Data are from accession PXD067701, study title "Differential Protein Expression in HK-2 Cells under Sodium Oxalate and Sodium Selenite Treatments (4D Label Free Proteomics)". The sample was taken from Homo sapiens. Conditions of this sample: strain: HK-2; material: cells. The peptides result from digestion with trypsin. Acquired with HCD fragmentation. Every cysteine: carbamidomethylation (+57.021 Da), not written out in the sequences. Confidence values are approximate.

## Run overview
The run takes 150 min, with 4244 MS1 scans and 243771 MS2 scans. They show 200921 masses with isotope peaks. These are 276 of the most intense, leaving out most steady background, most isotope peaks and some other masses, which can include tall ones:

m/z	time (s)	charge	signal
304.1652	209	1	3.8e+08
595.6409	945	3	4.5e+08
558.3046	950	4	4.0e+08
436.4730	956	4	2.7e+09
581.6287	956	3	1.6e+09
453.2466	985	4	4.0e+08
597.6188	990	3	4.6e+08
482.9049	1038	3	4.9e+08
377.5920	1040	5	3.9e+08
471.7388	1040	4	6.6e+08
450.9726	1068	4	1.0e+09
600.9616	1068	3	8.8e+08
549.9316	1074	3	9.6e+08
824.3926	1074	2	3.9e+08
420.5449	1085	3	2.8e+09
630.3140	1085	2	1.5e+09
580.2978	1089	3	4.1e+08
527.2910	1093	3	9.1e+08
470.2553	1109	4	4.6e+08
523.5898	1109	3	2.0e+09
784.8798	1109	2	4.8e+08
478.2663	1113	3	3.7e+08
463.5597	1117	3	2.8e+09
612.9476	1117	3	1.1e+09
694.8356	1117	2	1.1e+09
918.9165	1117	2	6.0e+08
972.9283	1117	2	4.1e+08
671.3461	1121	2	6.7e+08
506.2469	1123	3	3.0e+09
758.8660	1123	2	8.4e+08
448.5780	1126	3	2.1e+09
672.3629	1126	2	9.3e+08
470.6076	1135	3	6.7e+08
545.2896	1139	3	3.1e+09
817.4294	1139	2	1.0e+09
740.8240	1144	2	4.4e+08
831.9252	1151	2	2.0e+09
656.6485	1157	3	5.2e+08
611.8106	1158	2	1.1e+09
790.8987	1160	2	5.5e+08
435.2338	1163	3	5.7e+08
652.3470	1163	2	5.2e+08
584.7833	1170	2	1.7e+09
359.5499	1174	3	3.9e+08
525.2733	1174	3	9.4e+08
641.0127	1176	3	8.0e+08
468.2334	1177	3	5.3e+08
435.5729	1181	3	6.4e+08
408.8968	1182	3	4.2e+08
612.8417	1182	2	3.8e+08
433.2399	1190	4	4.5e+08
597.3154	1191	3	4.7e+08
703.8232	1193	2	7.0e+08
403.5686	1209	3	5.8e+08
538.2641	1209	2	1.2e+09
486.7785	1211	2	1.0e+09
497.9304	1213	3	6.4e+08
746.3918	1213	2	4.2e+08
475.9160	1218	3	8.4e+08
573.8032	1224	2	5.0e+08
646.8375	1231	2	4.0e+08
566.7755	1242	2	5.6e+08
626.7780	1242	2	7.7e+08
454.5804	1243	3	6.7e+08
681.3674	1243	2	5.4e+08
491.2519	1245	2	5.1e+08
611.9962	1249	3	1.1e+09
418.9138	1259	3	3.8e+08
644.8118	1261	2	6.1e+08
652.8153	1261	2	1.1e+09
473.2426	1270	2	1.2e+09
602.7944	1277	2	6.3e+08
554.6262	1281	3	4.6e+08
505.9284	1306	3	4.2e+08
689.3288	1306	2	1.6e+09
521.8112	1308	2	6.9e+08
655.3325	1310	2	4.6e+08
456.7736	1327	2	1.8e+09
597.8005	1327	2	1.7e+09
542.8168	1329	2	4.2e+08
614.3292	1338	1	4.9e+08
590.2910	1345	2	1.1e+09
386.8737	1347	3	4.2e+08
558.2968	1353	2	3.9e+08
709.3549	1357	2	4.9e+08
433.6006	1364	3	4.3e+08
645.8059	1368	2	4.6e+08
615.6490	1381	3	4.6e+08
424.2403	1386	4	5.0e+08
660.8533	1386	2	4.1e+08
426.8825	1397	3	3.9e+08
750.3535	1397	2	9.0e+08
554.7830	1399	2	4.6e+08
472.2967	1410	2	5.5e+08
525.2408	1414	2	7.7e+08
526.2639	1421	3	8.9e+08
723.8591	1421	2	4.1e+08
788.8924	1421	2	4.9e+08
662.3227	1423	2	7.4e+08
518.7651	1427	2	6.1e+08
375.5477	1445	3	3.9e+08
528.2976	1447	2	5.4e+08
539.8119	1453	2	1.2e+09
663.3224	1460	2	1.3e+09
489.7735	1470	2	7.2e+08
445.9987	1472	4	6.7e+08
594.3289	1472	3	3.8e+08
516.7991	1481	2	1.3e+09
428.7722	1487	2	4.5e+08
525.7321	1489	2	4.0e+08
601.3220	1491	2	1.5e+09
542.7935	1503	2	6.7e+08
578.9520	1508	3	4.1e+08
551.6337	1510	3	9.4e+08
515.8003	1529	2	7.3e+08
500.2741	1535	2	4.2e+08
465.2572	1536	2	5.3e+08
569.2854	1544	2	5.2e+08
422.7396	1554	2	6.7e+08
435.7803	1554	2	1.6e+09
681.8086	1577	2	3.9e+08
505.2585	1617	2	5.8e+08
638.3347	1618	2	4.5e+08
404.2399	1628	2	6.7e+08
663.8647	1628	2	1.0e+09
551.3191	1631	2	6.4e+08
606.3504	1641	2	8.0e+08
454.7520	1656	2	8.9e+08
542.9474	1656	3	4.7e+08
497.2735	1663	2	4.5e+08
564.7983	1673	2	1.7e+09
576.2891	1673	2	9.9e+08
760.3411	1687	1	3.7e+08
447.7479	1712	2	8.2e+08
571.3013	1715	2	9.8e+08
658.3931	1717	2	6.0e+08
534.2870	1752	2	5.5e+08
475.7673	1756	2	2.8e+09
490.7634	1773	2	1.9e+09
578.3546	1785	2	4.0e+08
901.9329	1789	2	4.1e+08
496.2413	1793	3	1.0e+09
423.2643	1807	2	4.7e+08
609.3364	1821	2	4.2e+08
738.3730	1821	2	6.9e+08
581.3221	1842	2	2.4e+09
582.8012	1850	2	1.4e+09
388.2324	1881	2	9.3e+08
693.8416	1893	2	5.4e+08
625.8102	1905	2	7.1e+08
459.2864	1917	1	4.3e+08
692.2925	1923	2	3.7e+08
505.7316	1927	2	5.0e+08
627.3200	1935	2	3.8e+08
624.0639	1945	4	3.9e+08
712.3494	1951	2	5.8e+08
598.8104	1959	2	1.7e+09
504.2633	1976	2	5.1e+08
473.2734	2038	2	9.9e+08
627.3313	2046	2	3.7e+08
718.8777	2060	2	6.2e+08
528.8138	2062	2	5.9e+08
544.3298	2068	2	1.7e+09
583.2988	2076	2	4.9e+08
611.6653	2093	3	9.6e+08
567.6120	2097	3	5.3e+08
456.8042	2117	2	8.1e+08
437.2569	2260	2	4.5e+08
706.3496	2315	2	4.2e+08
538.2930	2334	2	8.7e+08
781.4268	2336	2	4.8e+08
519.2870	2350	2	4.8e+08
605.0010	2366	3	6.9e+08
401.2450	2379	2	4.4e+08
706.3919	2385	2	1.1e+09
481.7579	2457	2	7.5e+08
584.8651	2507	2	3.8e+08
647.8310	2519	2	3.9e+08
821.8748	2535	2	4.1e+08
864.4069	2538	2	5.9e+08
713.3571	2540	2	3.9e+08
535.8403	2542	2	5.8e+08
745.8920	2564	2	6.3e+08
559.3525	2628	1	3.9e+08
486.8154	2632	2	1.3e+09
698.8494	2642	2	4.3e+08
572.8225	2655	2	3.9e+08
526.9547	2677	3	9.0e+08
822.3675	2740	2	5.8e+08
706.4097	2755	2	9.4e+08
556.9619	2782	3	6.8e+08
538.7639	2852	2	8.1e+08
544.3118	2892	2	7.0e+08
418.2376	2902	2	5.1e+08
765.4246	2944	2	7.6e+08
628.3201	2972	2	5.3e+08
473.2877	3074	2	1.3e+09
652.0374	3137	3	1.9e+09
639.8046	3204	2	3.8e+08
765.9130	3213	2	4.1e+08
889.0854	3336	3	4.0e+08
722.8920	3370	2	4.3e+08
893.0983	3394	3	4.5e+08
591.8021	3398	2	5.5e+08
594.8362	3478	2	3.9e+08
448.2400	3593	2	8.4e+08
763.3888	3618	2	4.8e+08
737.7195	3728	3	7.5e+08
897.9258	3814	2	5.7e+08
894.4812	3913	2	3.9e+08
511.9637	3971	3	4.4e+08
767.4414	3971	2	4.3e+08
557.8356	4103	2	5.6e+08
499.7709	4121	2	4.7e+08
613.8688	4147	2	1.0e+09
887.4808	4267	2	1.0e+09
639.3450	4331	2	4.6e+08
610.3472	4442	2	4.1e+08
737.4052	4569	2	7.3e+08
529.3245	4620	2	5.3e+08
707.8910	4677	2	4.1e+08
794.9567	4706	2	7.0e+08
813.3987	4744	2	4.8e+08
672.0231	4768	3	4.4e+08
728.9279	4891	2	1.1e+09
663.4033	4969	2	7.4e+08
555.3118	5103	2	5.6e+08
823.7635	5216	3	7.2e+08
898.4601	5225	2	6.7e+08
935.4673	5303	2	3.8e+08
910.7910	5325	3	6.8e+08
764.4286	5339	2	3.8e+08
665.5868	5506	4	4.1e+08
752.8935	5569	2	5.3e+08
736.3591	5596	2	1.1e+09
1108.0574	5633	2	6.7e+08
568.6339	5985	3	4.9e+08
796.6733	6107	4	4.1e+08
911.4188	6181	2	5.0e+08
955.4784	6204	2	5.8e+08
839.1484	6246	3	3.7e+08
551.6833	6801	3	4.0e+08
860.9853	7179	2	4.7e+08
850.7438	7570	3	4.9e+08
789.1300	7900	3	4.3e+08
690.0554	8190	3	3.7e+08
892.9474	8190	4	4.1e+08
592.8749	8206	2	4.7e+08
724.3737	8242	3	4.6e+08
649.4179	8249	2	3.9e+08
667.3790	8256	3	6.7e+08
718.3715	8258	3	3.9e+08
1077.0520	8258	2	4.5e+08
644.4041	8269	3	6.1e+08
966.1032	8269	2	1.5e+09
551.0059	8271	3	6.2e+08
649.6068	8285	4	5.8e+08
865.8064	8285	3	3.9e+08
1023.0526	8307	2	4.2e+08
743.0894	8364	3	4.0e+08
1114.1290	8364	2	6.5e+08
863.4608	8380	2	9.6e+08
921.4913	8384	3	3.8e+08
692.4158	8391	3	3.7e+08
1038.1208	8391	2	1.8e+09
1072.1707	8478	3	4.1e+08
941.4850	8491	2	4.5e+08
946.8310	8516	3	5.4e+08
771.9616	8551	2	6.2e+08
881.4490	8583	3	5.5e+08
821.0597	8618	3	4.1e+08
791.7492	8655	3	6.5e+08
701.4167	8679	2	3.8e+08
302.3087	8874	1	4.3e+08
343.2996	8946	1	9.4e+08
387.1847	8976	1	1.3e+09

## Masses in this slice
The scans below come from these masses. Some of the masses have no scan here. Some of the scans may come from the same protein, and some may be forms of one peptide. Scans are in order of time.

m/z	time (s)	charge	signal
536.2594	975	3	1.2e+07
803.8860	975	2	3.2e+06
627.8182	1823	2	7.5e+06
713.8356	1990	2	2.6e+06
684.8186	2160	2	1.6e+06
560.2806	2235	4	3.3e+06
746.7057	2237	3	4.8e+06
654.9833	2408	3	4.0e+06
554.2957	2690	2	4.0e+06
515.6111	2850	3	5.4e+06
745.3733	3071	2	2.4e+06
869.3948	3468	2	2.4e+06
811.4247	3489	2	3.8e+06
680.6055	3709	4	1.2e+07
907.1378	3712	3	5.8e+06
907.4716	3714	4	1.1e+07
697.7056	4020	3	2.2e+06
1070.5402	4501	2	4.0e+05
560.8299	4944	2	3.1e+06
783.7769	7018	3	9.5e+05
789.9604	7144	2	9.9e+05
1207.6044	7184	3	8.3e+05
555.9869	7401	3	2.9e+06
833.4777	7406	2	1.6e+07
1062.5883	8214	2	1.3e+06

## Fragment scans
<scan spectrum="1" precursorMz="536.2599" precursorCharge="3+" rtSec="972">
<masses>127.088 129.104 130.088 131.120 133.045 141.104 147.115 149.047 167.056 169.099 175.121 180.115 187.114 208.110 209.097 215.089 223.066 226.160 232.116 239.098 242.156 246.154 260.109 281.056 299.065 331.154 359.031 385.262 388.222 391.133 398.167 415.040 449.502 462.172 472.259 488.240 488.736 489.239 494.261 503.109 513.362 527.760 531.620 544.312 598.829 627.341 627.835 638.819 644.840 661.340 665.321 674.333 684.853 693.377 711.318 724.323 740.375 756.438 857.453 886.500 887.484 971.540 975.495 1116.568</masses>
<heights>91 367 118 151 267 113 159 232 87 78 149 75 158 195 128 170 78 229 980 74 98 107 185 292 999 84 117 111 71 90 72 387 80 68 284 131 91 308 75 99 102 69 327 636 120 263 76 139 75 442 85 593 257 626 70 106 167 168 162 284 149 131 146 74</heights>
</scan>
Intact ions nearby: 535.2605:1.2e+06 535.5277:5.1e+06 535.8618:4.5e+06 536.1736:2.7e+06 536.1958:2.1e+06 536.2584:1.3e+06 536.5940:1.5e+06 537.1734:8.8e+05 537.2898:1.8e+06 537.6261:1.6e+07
Hits: {"CVACETPKPGTCVK": 0.90}
Protein: Nuclear pore complex protein Nup153 (NUP153, P49790)
Assigned peaks:
232.116: a2
674.333: y12++
661.340: y6
129.104: y1-H2O
886.500: y8
133.045: a1
260.109: b2
147.115: y1
638.819: y11++
130.088: y1-NH3
665.321: y12-H2O++
494.261: y9++
1116.568: y10

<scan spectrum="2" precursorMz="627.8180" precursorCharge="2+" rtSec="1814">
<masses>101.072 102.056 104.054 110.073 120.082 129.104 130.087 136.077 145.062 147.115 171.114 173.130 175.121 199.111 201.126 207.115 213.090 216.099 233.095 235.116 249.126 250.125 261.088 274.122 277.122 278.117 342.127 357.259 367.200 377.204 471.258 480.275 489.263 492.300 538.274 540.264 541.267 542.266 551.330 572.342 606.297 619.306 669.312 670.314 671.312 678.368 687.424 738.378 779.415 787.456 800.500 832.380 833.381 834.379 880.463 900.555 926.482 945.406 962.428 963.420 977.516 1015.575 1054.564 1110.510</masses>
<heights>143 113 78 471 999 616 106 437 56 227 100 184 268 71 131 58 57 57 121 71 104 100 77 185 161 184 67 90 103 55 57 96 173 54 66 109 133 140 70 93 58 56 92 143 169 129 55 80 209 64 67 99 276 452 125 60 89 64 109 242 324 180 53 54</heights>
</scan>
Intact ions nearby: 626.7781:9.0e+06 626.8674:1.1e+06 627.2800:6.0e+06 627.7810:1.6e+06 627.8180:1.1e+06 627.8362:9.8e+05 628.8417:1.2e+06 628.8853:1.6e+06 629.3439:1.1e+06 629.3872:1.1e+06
Hits: {"YNPTTGEFLGR": 0.99}
Protein: Sodium/potassium-transporting ATPase subunit beta-3 (ATP1B3, P54709)
Assigned peaks:
120.082: immonium F
136.077: immonium Y
977.516: y9
175.121: y1
779.415: y7
278.117: b2
489.263: y9++
678.368: y6
880.463: y8
102.056: immonium E
250.125: a2
261.088: b2-NH3
619.306: precursor-NH3++
492.300: y4

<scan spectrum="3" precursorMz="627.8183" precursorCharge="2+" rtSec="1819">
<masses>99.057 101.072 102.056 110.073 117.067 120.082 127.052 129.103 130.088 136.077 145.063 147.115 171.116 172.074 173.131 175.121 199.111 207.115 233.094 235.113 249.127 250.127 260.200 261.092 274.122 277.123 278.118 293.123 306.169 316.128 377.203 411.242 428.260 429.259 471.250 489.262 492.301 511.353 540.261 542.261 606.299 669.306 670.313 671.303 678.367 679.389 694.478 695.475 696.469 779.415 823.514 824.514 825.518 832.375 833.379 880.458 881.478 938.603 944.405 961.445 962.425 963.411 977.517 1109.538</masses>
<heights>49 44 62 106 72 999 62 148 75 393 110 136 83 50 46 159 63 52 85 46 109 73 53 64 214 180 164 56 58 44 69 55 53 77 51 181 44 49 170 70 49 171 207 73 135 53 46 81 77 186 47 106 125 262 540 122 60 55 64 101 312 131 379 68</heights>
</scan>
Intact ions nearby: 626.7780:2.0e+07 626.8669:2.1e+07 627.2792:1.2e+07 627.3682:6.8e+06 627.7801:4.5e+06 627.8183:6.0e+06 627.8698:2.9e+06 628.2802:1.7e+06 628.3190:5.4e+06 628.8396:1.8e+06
The same precursor as scan 2 and at about the same time. Shared peaks include that scan's b2, y1, y4, y6, y7, y8, y9 and y9++.
Hits: {"YNPTTGEFLGR": 0.99}
Protein: Sodium/potassium-transporting ATPase subunit beta-3 (ATP1B3, P54709)
Assigned peaks:
120.082: immonium F
136.077: immonium Y
977.517: y9
779.415: y7
489.262: y9++
278.118: b2
175.121: y1
678.367: y6
880.458: y8
261.092: b2-NH3
102.056: immonium E
492.301: y4

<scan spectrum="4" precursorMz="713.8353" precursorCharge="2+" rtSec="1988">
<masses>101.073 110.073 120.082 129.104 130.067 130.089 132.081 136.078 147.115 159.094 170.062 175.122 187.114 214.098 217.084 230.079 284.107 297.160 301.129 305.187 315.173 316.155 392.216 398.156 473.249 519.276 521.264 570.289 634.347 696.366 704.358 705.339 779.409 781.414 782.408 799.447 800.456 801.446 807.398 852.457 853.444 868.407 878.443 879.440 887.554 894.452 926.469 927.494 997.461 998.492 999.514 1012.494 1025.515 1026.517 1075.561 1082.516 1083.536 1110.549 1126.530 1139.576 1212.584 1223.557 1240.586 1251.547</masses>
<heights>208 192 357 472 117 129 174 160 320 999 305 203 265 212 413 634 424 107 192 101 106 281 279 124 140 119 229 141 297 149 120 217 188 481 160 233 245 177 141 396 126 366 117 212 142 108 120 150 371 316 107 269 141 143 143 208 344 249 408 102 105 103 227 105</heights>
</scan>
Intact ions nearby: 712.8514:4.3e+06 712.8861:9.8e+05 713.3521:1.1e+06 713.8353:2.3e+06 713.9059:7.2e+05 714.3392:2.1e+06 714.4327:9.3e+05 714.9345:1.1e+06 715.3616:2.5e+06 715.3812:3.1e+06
Hits: {"WNNCAFLESSAK": 0.99}
Protein: Ras-related protein Rap-1b (RAP1B, P61224) (or a close relative)
Assigned peaks:
159.094: immonium W
781.414: y7
129.104: y1-H2O
284.107: b2-NH3
1126.530: y10
852.457: y8
120.082: immonium F
147.115: y1
634.347: y6
392.216: y4
1012.494: y9
521.264: y5
1240.586: y11
301.129: b2
130.089: y1-NH3
398.156: b3-NH3
1223.557: y11-NH3
305.187: y3

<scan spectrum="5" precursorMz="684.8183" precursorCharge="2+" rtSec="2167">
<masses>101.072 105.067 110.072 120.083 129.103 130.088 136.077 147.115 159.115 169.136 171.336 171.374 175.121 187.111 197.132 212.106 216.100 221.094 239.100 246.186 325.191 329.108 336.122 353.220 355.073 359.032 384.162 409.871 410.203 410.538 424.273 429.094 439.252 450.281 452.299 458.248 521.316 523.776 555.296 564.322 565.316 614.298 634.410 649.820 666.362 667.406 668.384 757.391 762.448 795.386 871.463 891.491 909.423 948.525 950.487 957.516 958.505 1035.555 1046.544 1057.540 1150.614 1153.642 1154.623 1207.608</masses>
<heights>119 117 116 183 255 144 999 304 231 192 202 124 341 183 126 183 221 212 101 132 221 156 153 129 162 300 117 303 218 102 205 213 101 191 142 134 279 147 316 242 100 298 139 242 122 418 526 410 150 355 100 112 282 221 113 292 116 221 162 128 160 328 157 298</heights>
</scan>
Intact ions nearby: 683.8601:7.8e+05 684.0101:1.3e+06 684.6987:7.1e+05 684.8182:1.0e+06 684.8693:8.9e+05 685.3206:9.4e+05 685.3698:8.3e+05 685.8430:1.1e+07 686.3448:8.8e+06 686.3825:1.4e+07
Hits: {"DSGSINPMSEGFK": 0.50}
Protein: Nuclear pore complex protein Nup153 (NUP153, P49790), if the peptide is right
Assigned peaks:
795.386: y7
147.115: y1
909.423: y8
129.103: y1-H2O
120.083: immonium F
329.108: b4-H2O
130.088: y1-NH3

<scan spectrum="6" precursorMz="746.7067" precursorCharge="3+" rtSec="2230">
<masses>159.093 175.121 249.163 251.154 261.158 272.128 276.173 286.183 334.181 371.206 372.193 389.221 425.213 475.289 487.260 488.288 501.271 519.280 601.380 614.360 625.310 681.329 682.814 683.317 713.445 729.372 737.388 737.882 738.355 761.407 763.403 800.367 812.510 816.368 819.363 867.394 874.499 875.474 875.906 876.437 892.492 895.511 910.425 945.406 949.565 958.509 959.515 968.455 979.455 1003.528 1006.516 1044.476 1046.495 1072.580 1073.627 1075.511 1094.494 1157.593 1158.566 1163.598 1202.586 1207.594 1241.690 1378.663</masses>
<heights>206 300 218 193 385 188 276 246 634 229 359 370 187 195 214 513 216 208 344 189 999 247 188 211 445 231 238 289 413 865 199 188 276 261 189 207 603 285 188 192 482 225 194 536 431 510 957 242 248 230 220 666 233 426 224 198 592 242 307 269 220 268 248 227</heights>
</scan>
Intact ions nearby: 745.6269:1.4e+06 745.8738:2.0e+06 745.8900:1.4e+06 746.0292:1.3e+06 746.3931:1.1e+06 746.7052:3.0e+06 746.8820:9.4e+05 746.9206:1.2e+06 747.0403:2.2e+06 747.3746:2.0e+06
Hits: {"FKKPEGSWDCELCLVQNK": 0.99}
Protein: Nuclear pore complex protein Nup153 (NUP153, P49790)
Assigned peaks:
761.407: y6
874.499: y7
488.288: y4
261.158: y2
389.221: y3
372.193: y3-NH3
601.380: y5
276.173: b2
1046.495: b17++
1003.528: y8
371.206: y3-H2O
683.317: b11++ 13C
867.394: b14-NH3++
159.093: immonium W
1075.511: b9
819.363: b13++
682.814: b11++
875.906: b14++

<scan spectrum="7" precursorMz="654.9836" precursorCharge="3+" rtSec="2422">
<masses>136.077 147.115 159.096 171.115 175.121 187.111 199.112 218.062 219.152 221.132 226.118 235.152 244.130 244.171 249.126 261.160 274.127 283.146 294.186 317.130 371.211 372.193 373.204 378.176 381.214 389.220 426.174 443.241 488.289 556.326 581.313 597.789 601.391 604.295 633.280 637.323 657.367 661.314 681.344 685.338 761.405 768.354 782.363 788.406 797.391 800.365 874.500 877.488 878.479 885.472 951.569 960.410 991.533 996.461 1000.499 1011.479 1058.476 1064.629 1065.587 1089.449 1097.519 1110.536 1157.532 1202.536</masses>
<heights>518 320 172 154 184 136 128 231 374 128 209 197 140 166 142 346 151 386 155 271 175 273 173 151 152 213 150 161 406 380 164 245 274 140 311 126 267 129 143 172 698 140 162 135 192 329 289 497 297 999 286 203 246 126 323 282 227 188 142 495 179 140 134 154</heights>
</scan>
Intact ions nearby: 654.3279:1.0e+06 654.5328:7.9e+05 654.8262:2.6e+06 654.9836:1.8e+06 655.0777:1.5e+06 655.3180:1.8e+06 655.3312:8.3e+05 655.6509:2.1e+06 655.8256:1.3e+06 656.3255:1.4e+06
Compared with scan 6, this peptide measures about 275.17 Da lighter. Recurring here: scan 6's y2, y3, y4, y6 and y7.
Hits: {"KPEGSWDCELCLVQNK": 0.99}
Protein: Nuclear pore complex protein Nup153 (NUP153, P49790)
Assigned peaks:
761.405: y6
1089.449: b9
488.289: y4
261.160: y2
800.365: b7
147.115: y1
874.500: y7
372.193: y3-NH3
389.220: y3
960.410: b8
371.211: y3-H2O
685.338: b6
159.096: immonium W
782.363: b7-H2O
1202.536: b10
381.214: y6++
244.130: y2-NH3

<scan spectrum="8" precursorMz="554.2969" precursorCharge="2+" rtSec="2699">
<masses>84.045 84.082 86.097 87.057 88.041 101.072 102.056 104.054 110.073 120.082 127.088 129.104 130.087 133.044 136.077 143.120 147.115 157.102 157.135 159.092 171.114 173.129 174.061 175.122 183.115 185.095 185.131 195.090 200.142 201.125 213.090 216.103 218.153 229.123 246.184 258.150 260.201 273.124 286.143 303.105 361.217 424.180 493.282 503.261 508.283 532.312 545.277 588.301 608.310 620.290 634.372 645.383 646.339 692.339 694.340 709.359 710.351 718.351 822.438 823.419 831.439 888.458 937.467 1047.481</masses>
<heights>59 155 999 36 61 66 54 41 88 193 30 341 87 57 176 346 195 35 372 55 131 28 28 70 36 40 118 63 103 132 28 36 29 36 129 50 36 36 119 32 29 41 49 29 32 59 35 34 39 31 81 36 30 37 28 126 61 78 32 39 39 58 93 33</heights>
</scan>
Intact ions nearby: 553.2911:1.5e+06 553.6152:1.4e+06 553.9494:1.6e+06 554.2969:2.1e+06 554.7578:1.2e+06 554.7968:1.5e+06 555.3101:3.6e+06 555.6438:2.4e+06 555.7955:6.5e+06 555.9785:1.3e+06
Hits: {"GIDITDFQAK": 0.99}
Protein: Nuclear pore complex protein Nup153 (NUP153, P49790)
Assigned peaks:
86.097: immonium L/I
143.120: a2
129.104: y1-H2O
147.115: y1
120.082: immonium F
84.082: immonium K-NH3
201.125: y2-NH3
171.114: b2
709.359: y6
286.143: b3
200.142: y2-H2O
937.467: y8
130.087: y1-NH3
101.072: immonium Q
88.041: immonium D
84.045: immonium Q-NH3
258.150: a3
493.282: y4
608.310: y5
692.339: y6-NH3
229.123: int. ID
822.438: y7
218.153: y2

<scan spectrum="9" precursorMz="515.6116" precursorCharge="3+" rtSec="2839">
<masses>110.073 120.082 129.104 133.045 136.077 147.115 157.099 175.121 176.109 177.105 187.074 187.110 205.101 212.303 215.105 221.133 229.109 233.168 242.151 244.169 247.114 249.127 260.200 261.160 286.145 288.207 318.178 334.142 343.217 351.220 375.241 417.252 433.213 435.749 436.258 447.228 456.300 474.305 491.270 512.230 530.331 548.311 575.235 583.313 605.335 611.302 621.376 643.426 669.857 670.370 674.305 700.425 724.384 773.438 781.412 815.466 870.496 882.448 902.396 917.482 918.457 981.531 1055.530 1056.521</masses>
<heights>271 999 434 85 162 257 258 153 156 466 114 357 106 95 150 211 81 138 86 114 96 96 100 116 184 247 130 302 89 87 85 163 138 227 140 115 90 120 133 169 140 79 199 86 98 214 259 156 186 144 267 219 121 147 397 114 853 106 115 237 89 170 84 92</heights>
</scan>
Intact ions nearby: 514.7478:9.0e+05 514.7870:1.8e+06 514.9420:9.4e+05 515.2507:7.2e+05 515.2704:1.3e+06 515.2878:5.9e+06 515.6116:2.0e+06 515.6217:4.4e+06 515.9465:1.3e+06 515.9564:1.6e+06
Hits: {"KDTDDVPMILVGNK": 0.90}
Protein: Ras-related protein Rap-1b (RAP1B, P61224) (or a close relative)
Assigned peaks:
129.104: y1-H2O
674.305: b6
147.115: y1
575.235: b5
417.252: y4
643.426: y6
436.258: y8++
530.331: y5
318.178: y3
261.160: y2
902.396: b8

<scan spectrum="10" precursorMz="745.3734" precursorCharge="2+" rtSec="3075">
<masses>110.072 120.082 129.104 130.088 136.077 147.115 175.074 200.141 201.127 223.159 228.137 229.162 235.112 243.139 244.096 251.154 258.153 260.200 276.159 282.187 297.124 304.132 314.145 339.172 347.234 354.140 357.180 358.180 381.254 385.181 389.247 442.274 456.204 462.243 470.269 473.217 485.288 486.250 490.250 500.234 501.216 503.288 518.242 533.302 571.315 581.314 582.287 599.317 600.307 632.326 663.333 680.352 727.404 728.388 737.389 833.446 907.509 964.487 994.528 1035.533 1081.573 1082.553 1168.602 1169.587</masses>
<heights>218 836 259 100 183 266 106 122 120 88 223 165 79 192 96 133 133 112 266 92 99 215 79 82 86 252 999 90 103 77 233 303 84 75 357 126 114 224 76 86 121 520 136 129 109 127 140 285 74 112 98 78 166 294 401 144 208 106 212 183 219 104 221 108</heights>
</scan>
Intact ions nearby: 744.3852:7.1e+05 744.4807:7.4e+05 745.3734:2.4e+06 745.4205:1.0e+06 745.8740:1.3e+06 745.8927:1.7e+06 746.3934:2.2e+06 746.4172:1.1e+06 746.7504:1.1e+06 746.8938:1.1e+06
Hits: {"SSFSSSGIGFGESLK": 0.99}
Protein: Nuclear pore complex protein Nup153 (NUP153, P49790)
Assigned peaks:
120.082: immonium F
737.389: y7
147.115: y1
129.104: y1-H2O
228.137: int. GIG
1168.602: y12
1081.573: y11
304.132: b3-H2O
994.528: y10
907.509: y9
833.446: y8-NH3
533.302: y5
260.200: y2
175.074: b2
130.088: y1-NH3
663.333: y6-NH3
347.234: y3

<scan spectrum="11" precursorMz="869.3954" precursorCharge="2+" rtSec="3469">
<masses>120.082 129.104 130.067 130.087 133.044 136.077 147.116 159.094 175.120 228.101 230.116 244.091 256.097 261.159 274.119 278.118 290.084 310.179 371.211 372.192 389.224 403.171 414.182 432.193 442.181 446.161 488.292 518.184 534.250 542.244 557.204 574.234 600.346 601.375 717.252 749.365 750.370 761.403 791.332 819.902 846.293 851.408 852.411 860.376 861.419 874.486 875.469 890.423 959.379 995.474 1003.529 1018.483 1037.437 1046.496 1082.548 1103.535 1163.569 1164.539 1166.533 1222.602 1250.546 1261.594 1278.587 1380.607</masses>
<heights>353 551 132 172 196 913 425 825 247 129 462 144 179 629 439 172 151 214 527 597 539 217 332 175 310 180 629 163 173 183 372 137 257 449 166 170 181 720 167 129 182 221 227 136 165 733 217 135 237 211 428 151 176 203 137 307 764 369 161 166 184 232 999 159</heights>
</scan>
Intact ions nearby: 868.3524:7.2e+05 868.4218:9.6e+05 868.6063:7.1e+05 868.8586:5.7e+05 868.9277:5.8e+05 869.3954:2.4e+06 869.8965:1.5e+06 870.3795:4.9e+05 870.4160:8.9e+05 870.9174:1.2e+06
Relative to scan 7, the neutral mass is about 225.15 Da lighter. Recurring here: scan 7's y1, y2, y3, y4, y6 and y7.
Hits: {"EGSWDCELCLVQNK": 0.99}
Protein: Nuclear pore complex protein Nup153 (NUP153, P49790)
Assigned peaks:
1278.587: y10
159.094: immonium W
1163.569: y9
874.486: y7
761.403: y6
261.159: y2
488.292: y4
372.192: y3-NH3
129.104: y1-H2O
389.224: y3
601.375: y5
1003.529: y8
147.116: y1
557.204: b5-H2O
442.181: b4-H2O
959.379: b8-H2O
403.171: int. CEL
133.044: immonium C(cam)
846.293: b7-H2O
256.097: b3-H2O
130.087: y1-NH3
860.376: precursor-H2O++

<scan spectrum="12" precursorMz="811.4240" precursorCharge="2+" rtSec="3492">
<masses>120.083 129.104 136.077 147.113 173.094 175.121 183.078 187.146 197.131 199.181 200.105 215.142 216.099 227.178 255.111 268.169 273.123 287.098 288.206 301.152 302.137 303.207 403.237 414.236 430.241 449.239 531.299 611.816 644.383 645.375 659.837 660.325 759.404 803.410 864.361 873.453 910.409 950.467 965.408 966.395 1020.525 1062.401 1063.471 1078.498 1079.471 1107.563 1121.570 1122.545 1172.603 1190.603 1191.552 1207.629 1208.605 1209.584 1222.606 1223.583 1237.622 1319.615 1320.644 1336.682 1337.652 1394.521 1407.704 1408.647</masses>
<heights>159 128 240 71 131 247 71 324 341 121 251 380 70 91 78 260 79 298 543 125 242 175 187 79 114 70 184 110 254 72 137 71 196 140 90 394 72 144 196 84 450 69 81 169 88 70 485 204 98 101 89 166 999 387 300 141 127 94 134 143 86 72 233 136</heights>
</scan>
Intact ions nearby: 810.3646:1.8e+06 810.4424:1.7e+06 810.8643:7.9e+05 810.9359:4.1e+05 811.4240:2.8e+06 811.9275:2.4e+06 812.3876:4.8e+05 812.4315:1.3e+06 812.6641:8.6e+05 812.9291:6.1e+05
Hits: {"ITAQSTFNDLQDLR": 0.99}
Protein: Ras-related protein Rap-1b (RAP1B, P61224) (or a close relative)
Assigned peaks:
1208.605: y10
288.206: y2
1121.570: y9
1020.525: y8
873.453: y7
215.142: b2
197.131: b2-H2O
187.146: a2
268.169: b3-H2O
644.383: y5
200.105: int. AQ
175.121: y1
1407.704: y12
759.404: y6
403.237: y3
531.299: y4
120.083: immonium F
1336.682: y11
659.837: y11-H2O++
173.094: int. TA
301.152: int. TAQ
1190.603: y10-H2O
414.236: b4
660.325: y11-NH3++
216.099: int. QS

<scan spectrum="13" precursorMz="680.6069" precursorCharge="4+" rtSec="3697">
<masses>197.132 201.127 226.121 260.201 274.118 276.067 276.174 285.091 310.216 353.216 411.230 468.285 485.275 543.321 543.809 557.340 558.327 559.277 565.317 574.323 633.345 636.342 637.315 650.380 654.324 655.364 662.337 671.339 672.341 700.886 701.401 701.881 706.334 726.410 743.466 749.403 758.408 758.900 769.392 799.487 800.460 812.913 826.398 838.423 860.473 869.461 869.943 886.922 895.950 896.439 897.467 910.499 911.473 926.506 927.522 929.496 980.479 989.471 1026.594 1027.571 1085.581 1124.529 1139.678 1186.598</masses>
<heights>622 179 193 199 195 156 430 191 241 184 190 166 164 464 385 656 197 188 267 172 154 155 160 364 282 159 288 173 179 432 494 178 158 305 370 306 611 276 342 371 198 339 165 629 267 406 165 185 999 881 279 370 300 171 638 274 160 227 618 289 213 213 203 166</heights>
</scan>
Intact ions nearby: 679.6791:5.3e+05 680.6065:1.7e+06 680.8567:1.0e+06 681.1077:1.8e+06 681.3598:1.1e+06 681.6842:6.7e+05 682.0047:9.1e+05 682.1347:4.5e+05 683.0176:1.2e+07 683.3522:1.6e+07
Hits: {"FKPVIGTWDCDTCLVQNKPEAIK": 0.90}
Protein: Nuclear pore complex protein Nup153 (NUP153, P49790)
Assigned peaks:
557.340: y5
927.522: y8
838.423: y14++
1026.594: y9
758.408: y13++
700.886: y12++
276.174: b2
799.487: y7
910.499: y8-NH3
749.403: y13-H2O++
726.410: b7-NH3
310.216: int. PVI
1124.529: y19++
1139.678: y10
260.201: y2
559.277: y14+++
886.922: y15-H2O++
1186.598: b10-H2O
468.285: int. PVIGT

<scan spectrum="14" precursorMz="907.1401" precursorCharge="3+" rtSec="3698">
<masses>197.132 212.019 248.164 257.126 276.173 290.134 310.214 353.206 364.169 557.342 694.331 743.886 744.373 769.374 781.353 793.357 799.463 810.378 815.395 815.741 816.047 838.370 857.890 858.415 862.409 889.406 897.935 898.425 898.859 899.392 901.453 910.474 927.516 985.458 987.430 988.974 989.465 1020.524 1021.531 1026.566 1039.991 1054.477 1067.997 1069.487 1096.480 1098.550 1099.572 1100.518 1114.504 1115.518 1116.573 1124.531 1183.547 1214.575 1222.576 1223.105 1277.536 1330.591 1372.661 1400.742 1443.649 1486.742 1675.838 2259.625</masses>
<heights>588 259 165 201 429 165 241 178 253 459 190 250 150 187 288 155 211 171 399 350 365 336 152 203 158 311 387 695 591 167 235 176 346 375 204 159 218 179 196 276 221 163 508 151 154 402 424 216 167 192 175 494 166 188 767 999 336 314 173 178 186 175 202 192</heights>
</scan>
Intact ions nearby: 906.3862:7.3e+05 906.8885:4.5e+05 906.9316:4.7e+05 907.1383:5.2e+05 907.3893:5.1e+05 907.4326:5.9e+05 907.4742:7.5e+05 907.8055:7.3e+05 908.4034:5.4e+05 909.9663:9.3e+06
Same neutral mass as scan 13, at another charge and at about the same time. Shared peaks include scan 13's b2, y8 and y19++.
Hits: {"FKPVIGTWDCDTCLVQNKPEAIK": 0.90}
Protein: Nuclear pore complex protein Nup153 (NUP153, P49790)
Assigned peaks:
1067.997: y18++
1124.531: y19++
276.173: b2
815.395: y21+++
927.516: y8
838.370: b14-H2O++
901.453: precursor-NH3+++
799.463: y7
1675.838: y14
1115.518: y19-H2O++
1400.742: y12
988.974: y16++

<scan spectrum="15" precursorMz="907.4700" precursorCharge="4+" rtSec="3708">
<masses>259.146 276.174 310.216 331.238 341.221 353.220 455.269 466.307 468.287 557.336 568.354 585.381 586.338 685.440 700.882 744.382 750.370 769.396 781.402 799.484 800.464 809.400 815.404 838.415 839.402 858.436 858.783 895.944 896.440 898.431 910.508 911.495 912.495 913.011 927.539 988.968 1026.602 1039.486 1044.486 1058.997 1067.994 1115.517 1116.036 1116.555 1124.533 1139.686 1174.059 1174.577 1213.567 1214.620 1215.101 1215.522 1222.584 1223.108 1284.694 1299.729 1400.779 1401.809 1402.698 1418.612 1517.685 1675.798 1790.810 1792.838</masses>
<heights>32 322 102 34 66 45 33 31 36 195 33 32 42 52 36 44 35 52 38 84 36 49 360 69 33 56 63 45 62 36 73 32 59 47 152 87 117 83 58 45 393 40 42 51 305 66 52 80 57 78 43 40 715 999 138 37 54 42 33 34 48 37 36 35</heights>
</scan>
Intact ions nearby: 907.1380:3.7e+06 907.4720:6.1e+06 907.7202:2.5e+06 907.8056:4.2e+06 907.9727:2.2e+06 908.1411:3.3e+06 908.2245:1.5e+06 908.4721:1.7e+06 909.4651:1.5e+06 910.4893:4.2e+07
Relative to scan 13, this peptide measures about 907.45 Da heavier. Recurring here: that scan's y5, y8, y9, y10, y12++, y14++ and y19++.
Hits: {"SASGTGFGDKFKPVIGTWDCDTCLVQNKPEAIK": 0.90}
Protein: Nuclear pore complex protein Nup153 (NUP153, P49790)
Assigned peaks:
1222.584: y21++
1067.994: y18++
815.404: y21+++
1124.533: y19++
557.336: y5
927.539: y8
1026.602: y9
310.216: int. PVI
988.968: y16++
1039.486: y17++
910.508: y8-NH3
838.415: y14++
341.221: int. LVQ
1139.686: y10
1400.779: y12
1174.059: y20++
1058.997: y18-H2O++
1116.036: y19-NH3++
1115.517: y19-H2O++
1299.729: y11
1675.798: y14
1790.810: y15
700.882: y12++
468.287: int. PVIGT
331.238: y3
455.269: y8-H2O++

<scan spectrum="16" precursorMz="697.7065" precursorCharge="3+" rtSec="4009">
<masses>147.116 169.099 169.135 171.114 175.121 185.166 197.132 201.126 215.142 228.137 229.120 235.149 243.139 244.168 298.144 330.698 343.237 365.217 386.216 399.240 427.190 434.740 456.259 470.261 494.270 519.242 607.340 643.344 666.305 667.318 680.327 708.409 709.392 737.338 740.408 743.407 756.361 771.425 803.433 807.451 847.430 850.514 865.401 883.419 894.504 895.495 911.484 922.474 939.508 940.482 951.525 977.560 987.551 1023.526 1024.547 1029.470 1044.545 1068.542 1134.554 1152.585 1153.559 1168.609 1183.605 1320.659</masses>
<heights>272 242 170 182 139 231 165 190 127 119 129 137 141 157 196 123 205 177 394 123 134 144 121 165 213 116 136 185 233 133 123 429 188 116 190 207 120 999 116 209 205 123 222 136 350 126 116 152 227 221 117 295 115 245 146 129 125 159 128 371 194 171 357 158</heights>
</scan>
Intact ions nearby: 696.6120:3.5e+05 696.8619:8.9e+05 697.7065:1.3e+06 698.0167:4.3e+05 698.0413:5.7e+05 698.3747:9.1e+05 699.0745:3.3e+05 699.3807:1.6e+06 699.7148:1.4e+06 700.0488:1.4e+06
Hits: {"LERPFQPAEESVTLEFAK": 0.99}
Protein: RAB6-interacting golgin (GORAB, Q5T7V8)
Assigned peaks:
771.425: b6
386.216: b6++
1152.585: y10
894.504: y8
1023.526: y9
939.508: b8
494.270: y4
807.451: y7
201.126: y2-NH3
643.344: b5
365.217: y3
470.261: b8++
1068.542: b9
1320.659: y12
922.474: b8-NH3
434.740: b7++
607.340: y5
1134.554: y10-H2O
215.142: a2
399.240: b3

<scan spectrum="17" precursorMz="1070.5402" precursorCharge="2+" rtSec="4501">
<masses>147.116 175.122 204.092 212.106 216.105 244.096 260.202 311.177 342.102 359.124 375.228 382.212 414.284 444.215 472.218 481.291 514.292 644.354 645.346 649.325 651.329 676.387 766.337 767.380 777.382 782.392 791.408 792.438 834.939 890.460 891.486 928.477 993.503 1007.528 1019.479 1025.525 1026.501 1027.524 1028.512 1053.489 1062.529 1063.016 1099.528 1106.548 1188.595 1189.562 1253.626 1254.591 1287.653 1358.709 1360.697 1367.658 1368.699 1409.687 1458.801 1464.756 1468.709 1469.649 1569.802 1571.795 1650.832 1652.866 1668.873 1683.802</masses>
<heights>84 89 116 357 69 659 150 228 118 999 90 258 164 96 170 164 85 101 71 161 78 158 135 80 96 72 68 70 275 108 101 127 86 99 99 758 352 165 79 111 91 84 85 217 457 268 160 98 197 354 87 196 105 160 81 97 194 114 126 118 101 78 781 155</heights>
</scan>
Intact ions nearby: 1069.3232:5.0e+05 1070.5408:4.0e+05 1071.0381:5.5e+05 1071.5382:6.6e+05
Hits: {"NEDIPNVAVYPHN[+0.9840]GMIDLK": 0.98}
Protein: Sodium/potassium-transporting ATPase subunit beta-3 (ATP1B3, P54709)
Assigned peaks:
359.124: b3
1668.873: y15
1025.525: y9
244.096: b2
1188.595: y10
212.106: int. PN
1358.709: y12
834.939: y15++
382.212: int. PNVA
311.177: int. PNV
1287.653: y11
472.218: b4
676.387: y6
260.202: y2
928.477: y8
1571.795: y14
342.102: b3-NH3
1650.832: y15-H2O
644.354: int. PNVAVY
891.486: y16++
1007.528: y9-H2O
444.215: a4
375.228: y3
147.116: y1
782.392: b7
216.105: a2
791.408: y7

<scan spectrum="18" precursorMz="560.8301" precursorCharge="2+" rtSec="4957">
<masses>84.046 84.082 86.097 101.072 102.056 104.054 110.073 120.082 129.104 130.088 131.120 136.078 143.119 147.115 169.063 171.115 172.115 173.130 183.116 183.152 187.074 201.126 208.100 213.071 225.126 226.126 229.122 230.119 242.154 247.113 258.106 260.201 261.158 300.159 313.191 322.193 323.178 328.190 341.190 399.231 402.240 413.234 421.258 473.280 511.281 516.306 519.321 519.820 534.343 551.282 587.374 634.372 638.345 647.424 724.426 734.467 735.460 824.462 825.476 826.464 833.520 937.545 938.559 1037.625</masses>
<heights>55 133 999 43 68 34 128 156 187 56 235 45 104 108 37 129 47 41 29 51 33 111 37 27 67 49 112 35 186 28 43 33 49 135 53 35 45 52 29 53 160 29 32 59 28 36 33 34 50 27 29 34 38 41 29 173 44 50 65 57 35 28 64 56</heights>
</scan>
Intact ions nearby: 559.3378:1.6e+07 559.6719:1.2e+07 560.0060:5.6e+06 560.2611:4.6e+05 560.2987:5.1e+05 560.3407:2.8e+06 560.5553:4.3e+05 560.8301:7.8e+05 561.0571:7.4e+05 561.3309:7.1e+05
Hits: {"EGTVSLLVFR": 0.90}
Protein: Partitioning defective 3 homolog (PARD3, Q8TEW0)
Assigned peaks:
86.097: immonium L/I
734.467: y6
120.082: immonium F
102.056: a1
84.046: immonium E-H2O
534.343: y4
647.424: y5
169.063: b2-H2O
322.193: y2
833.520: y7
187.074: b2
421.258: y3

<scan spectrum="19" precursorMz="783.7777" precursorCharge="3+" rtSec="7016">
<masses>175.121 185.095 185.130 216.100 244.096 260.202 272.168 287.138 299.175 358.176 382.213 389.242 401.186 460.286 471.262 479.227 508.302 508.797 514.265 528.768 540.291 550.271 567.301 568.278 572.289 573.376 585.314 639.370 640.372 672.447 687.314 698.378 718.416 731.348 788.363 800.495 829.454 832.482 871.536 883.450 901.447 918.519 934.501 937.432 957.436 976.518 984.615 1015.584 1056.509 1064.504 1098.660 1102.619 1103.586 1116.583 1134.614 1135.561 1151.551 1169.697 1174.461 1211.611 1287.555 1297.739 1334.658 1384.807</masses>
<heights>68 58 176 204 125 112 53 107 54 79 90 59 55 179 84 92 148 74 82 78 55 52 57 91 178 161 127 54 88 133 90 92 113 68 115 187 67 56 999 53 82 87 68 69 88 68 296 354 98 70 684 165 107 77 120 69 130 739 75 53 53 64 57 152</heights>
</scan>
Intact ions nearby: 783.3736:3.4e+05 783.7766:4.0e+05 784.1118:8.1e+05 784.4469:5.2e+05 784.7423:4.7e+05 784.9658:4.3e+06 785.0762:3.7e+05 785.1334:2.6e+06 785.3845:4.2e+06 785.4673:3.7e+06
Hits: {"KPAFNLSAFGTLSPSLGNSSILK": 0.90}
Protein: Nuclear pore complex protein Nup153 (NUP153, P49790)
Assigned peaks:
1015.584: y10
1102.619: y11
508.302: y10++
1134.614: b11
718.416: y7
260.202: y2
918.519: y9
1116.583: b11-H2O
976.518: b9
829.454: b8
540.291: b5-H2O

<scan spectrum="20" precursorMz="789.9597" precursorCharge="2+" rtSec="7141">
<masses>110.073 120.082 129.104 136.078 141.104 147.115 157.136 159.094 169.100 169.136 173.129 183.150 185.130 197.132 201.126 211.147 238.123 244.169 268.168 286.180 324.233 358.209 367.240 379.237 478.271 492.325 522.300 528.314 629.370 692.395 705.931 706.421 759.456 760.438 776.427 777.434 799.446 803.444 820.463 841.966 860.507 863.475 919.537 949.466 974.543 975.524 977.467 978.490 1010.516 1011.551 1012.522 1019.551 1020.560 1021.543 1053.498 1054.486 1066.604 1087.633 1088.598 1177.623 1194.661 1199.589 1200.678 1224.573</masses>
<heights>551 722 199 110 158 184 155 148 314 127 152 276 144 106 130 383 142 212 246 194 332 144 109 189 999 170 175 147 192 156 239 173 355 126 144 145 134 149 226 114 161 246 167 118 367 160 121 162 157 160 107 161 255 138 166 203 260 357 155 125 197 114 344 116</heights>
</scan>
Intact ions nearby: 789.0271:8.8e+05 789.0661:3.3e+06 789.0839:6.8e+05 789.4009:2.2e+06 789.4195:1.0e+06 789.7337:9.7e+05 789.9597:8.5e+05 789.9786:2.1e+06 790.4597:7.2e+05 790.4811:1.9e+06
Hits: {"ALTVQFVQGIFVEK": 0.99}
Protein: Ras-related protein Rap-1b (RAP1B, P61224) (or a close relative)
Assigned peaks:
120.082: immonium F
759.456: b7
1066.604: y9
268.168: b3-H2O
820.463: y7
129.104: y1-H2O
1194.661: y10
286.180: b3
147.115: y1
522.300: y4
919.537: y8
692.395: y6
157.136: a2
803.444: y7-NH3
185.130: b2
1177.623: y10-NH3
367.240: b4-H2O

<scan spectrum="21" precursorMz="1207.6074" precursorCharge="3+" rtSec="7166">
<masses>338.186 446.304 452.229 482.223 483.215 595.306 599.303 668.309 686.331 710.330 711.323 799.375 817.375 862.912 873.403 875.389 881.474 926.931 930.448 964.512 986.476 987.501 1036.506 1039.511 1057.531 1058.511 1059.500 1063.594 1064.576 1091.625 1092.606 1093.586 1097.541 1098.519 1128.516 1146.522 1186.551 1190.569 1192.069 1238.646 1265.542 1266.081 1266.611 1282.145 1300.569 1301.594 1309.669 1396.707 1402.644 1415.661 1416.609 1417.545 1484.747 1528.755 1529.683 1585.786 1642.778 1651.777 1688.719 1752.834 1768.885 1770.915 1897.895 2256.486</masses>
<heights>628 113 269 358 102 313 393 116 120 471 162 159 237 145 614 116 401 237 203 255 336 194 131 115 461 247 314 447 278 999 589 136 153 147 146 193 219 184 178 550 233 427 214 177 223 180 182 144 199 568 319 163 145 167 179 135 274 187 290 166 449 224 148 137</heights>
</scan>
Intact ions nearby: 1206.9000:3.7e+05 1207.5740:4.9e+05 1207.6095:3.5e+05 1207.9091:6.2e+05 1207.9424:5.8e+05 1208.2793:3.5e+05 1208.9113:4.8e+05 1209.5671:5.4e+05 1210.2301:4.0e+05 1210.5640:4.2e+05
Hits: {"SHLNFSMLESPALHCQPSTSSAFPIGSSGFSLVK": 0.90}
Protein: Nuclear pore complex protein Nup153 (NUP153, P49790)
Assigned peaks:
1091.625: y11
338.186: b3
1768.885: y18
881.474: y9
599.303: b5
482.223: int. ALHC
1059.500: b9
452.229: b4
926.931: b16++
817.375: b7
930.448: b8
1146.522: b10
1192.069: b22++
799.375: b7-H2O
1097.541: y21++
1128.516: b10-H2O
862.912: b15++
686.331: b6
668.309: b6-H2O
446.304: y4

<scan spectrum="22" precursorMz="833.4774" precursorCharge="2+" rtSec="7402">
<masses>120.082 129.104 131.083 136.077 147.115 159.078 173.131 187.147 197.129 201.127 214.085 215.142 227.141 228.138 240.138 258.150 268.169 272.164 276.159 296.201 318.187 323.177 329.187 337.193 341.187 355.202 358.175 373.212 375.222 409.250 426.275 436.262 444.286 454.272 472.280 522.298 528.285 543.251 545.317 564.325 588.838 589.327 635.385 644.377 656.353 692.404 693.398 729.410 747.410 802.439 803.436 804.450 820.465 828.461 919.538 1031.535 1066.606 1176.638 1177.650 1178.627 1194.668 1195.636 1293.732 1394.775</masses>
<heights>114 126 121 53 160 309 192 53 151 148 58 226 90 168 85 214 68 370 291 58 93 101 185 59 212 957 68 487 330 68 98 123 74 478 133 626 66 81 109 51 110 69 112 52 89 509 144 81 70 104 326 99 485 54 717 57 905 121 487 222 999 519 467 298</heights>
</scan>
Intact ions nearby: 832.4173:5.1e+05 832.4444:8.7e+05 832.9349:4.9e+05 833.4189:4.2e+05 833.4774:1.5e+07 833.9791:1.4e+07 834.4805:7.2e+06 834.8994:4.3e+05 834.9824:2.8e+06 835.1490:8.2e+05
Compared with scan 20, the neutral mass is about 87.04 Da heavier. Shared peaks include scan 20's y1, y4, y6, y7, y8, y9 and y10. Moved by the same mass: scan 20's b2 to 272.164 (b3 here), b3 to 373.212 (b4 here).
Hits: {"SALTVQFVQGIFVEK": 0.99}
Protein: Ras-related protein Rap-1b (RAP1B, P61224) (or a close relative)
Assigned peaks:
1194.668: y10
355.202: b4-H2O
1066.606: y9
919.538: y8
522.298: y4
692.404: y6
373.212: b4
1177.650: y10-NH3
820.465: y7
454.272: b5-H2O
1293.732: y11
272.164: b3
375.222: y3
803.436: y7-NH3
159.078: b2
1394.775: y12
276.159: y2
215.142: int. LT
258.150: y2-H2O
173.131: int. TV-CO
329.187: int. TVQ
228.138: int. VQ
147.115: y1
197.129: int. LT-H2O
201.127: int. TV
472.280: b5
129.104: y1-H2O
1176.638: y10-H2O
131.083: a2
120.082: immonium F
635.385: y5
588.838: y10-H2O++
318.187: int. GIF
729.410: b7-H2O
444.286: a5
747.410: b7
589.327: y10-NH3++
828.461: b8-H2O
187.147: int. LT-CO

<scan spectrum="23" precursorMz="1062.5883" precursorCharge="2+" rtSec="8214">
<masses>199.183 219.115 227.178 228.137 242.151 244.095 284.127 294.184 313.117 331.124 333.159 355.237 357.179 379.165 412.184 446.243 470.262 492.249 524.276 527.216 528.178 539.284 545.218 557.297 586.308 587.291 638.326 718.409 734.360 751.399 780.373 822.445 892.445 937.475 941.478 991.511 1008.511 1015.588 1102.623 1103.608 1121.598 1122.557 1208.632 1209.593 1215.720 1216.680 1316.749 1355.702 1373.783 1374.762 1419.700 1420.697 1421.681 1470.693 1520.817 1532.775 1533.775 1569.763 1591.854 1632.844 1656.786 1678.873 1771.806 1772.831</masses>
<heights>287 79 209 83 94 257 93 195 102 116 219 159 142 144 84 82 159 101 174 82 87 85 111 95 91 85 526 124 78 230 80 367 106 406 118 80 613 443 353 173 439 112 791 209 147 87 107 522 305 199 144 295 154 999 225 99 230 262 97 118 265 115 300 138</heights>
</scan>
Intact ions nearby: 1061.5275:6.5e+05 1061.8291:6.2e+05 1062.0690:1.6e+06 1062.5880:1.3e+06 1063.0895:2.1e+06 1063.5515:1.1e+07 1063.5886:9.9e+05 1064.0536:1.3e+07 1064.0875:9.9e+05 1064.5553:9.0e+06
Compared with scan 19, this peptide measures about 225.15 Da lighter. Recurring here: that scan's y7, y10 and y11.
Hits: {"AFNLSAFGTLSPSLGNSSILK": 0.99}
Protein: Nuclear pore complex protein Nup153 (NUP153, P49790)
Assigned peaks:
1015.588: y10
1102.623: y11
1373.783: y14
1520.817: y15
333.159: b3
1215.720: y12
718.409: y7
1678.873: y17
1316.749: y13
1591.854: y16
586.308: b6-H2O
587.291: b6-NH3
446.243: b4
219.115: b2
734.360: b7-NH3

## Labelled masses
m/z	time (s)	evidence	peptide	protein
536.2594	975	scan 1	CVACETPKPGTCVK	NUP153
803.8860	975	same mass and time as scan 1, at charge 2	CVACETPKPGTCVK	NUP153
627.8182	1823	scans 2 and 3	YNPTTGEFLGR	ATP1B3
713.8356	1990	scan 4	WNNCAFLESSAK	RAP1B (or a close relative)
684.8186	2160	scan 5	DSGSINPMSEGFK (uncertain)	NUP153, if the peptide is right
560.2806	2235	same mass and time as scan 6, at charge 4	FKKPEGSWDCELCLVQNK	NUP153
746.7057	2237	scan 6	FKKPEGSWDCELCLVQNK	NUP153
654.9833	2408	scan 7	KPEGSWDCELCLVQNK	NUP153
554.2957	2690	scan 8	GIDITDFQAK	NUP153
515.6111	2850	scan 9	KDTDDVPMILVGNK	RAP1B (or a close relative)
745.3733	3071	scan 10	SSFSSSGIGFGESLK	NUP153
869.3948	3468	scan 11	EGSWDCELCLVQNK	NUP153
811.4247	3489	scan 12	ITAQSTFNDLQDLR	RAP1B (or a close relative)
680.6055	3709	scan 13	FKPVIGTWDCDTCLVQNKPEAIK	NUP153
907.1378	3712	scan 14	FKPVIGTWDCDTCLVQNKPEAIK	NUP153
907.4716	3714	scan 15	SASGTGFGDKFKPVIGTWDCDTCLVQNKPEAIK	NUP153
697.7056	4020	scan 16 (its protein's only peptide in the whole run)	LERPFQPAEESVTLEFAK	GORAB (rests on one peptide)
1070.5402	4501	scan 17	NEDIPNVAVYPHN[+0.9840]GMIDLK	ATP1B3
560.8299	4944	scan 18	EGTVSLLVFR	PARD3
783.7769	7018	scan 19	KPAFNLSAFGTLSPSLGNSSILK	NUP153
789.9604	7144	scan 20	ALTVQFVQGIFVEK	RAP1B (or a close relative)
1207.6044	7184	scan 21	SHLNFSMLESPALHCQPSTSSAFPIGSSGFSLVK	NUP153
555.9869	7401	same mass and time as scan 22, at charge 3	SALTVQFVQGIFVEK	RAP1B (or a close relative)
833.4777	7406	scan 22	SALTVQFVQGIFVEK	RAP1B (or a close relative)
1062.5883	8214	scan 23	AFNLSAFGTLSPSLGNSSILK	NUP153

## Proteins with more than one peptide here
- Scans 1, 6, 7, 8, 10, 11, 13, 14, 15, 19, 21 and 23: 11 peptides of Nuclear pore complex protein Nup153 (NUP153, P49790). These scans cover residues 134-167, 228-250, 344-353, 643-657, 709-755 and 848-865 of its 1475 residues. Scan 5 may belong here too.
- Scans 2, 3 and 17: 2 peptides of Sodium/potassium-transporting ATPase subunit beta-3 (ATP1B3, P54709). These scans cover residues 21-31 and 195-213 of its 279 residues.
- Scans 4, 9, 12, 20 and 22: 5 peptides of Ras-related protein Rap-1b (RAP1B, P61224). These scans cover residues 17-31, 84-97, 104-117 and 138-149 of its 184 residues. Each could also come from a close relative.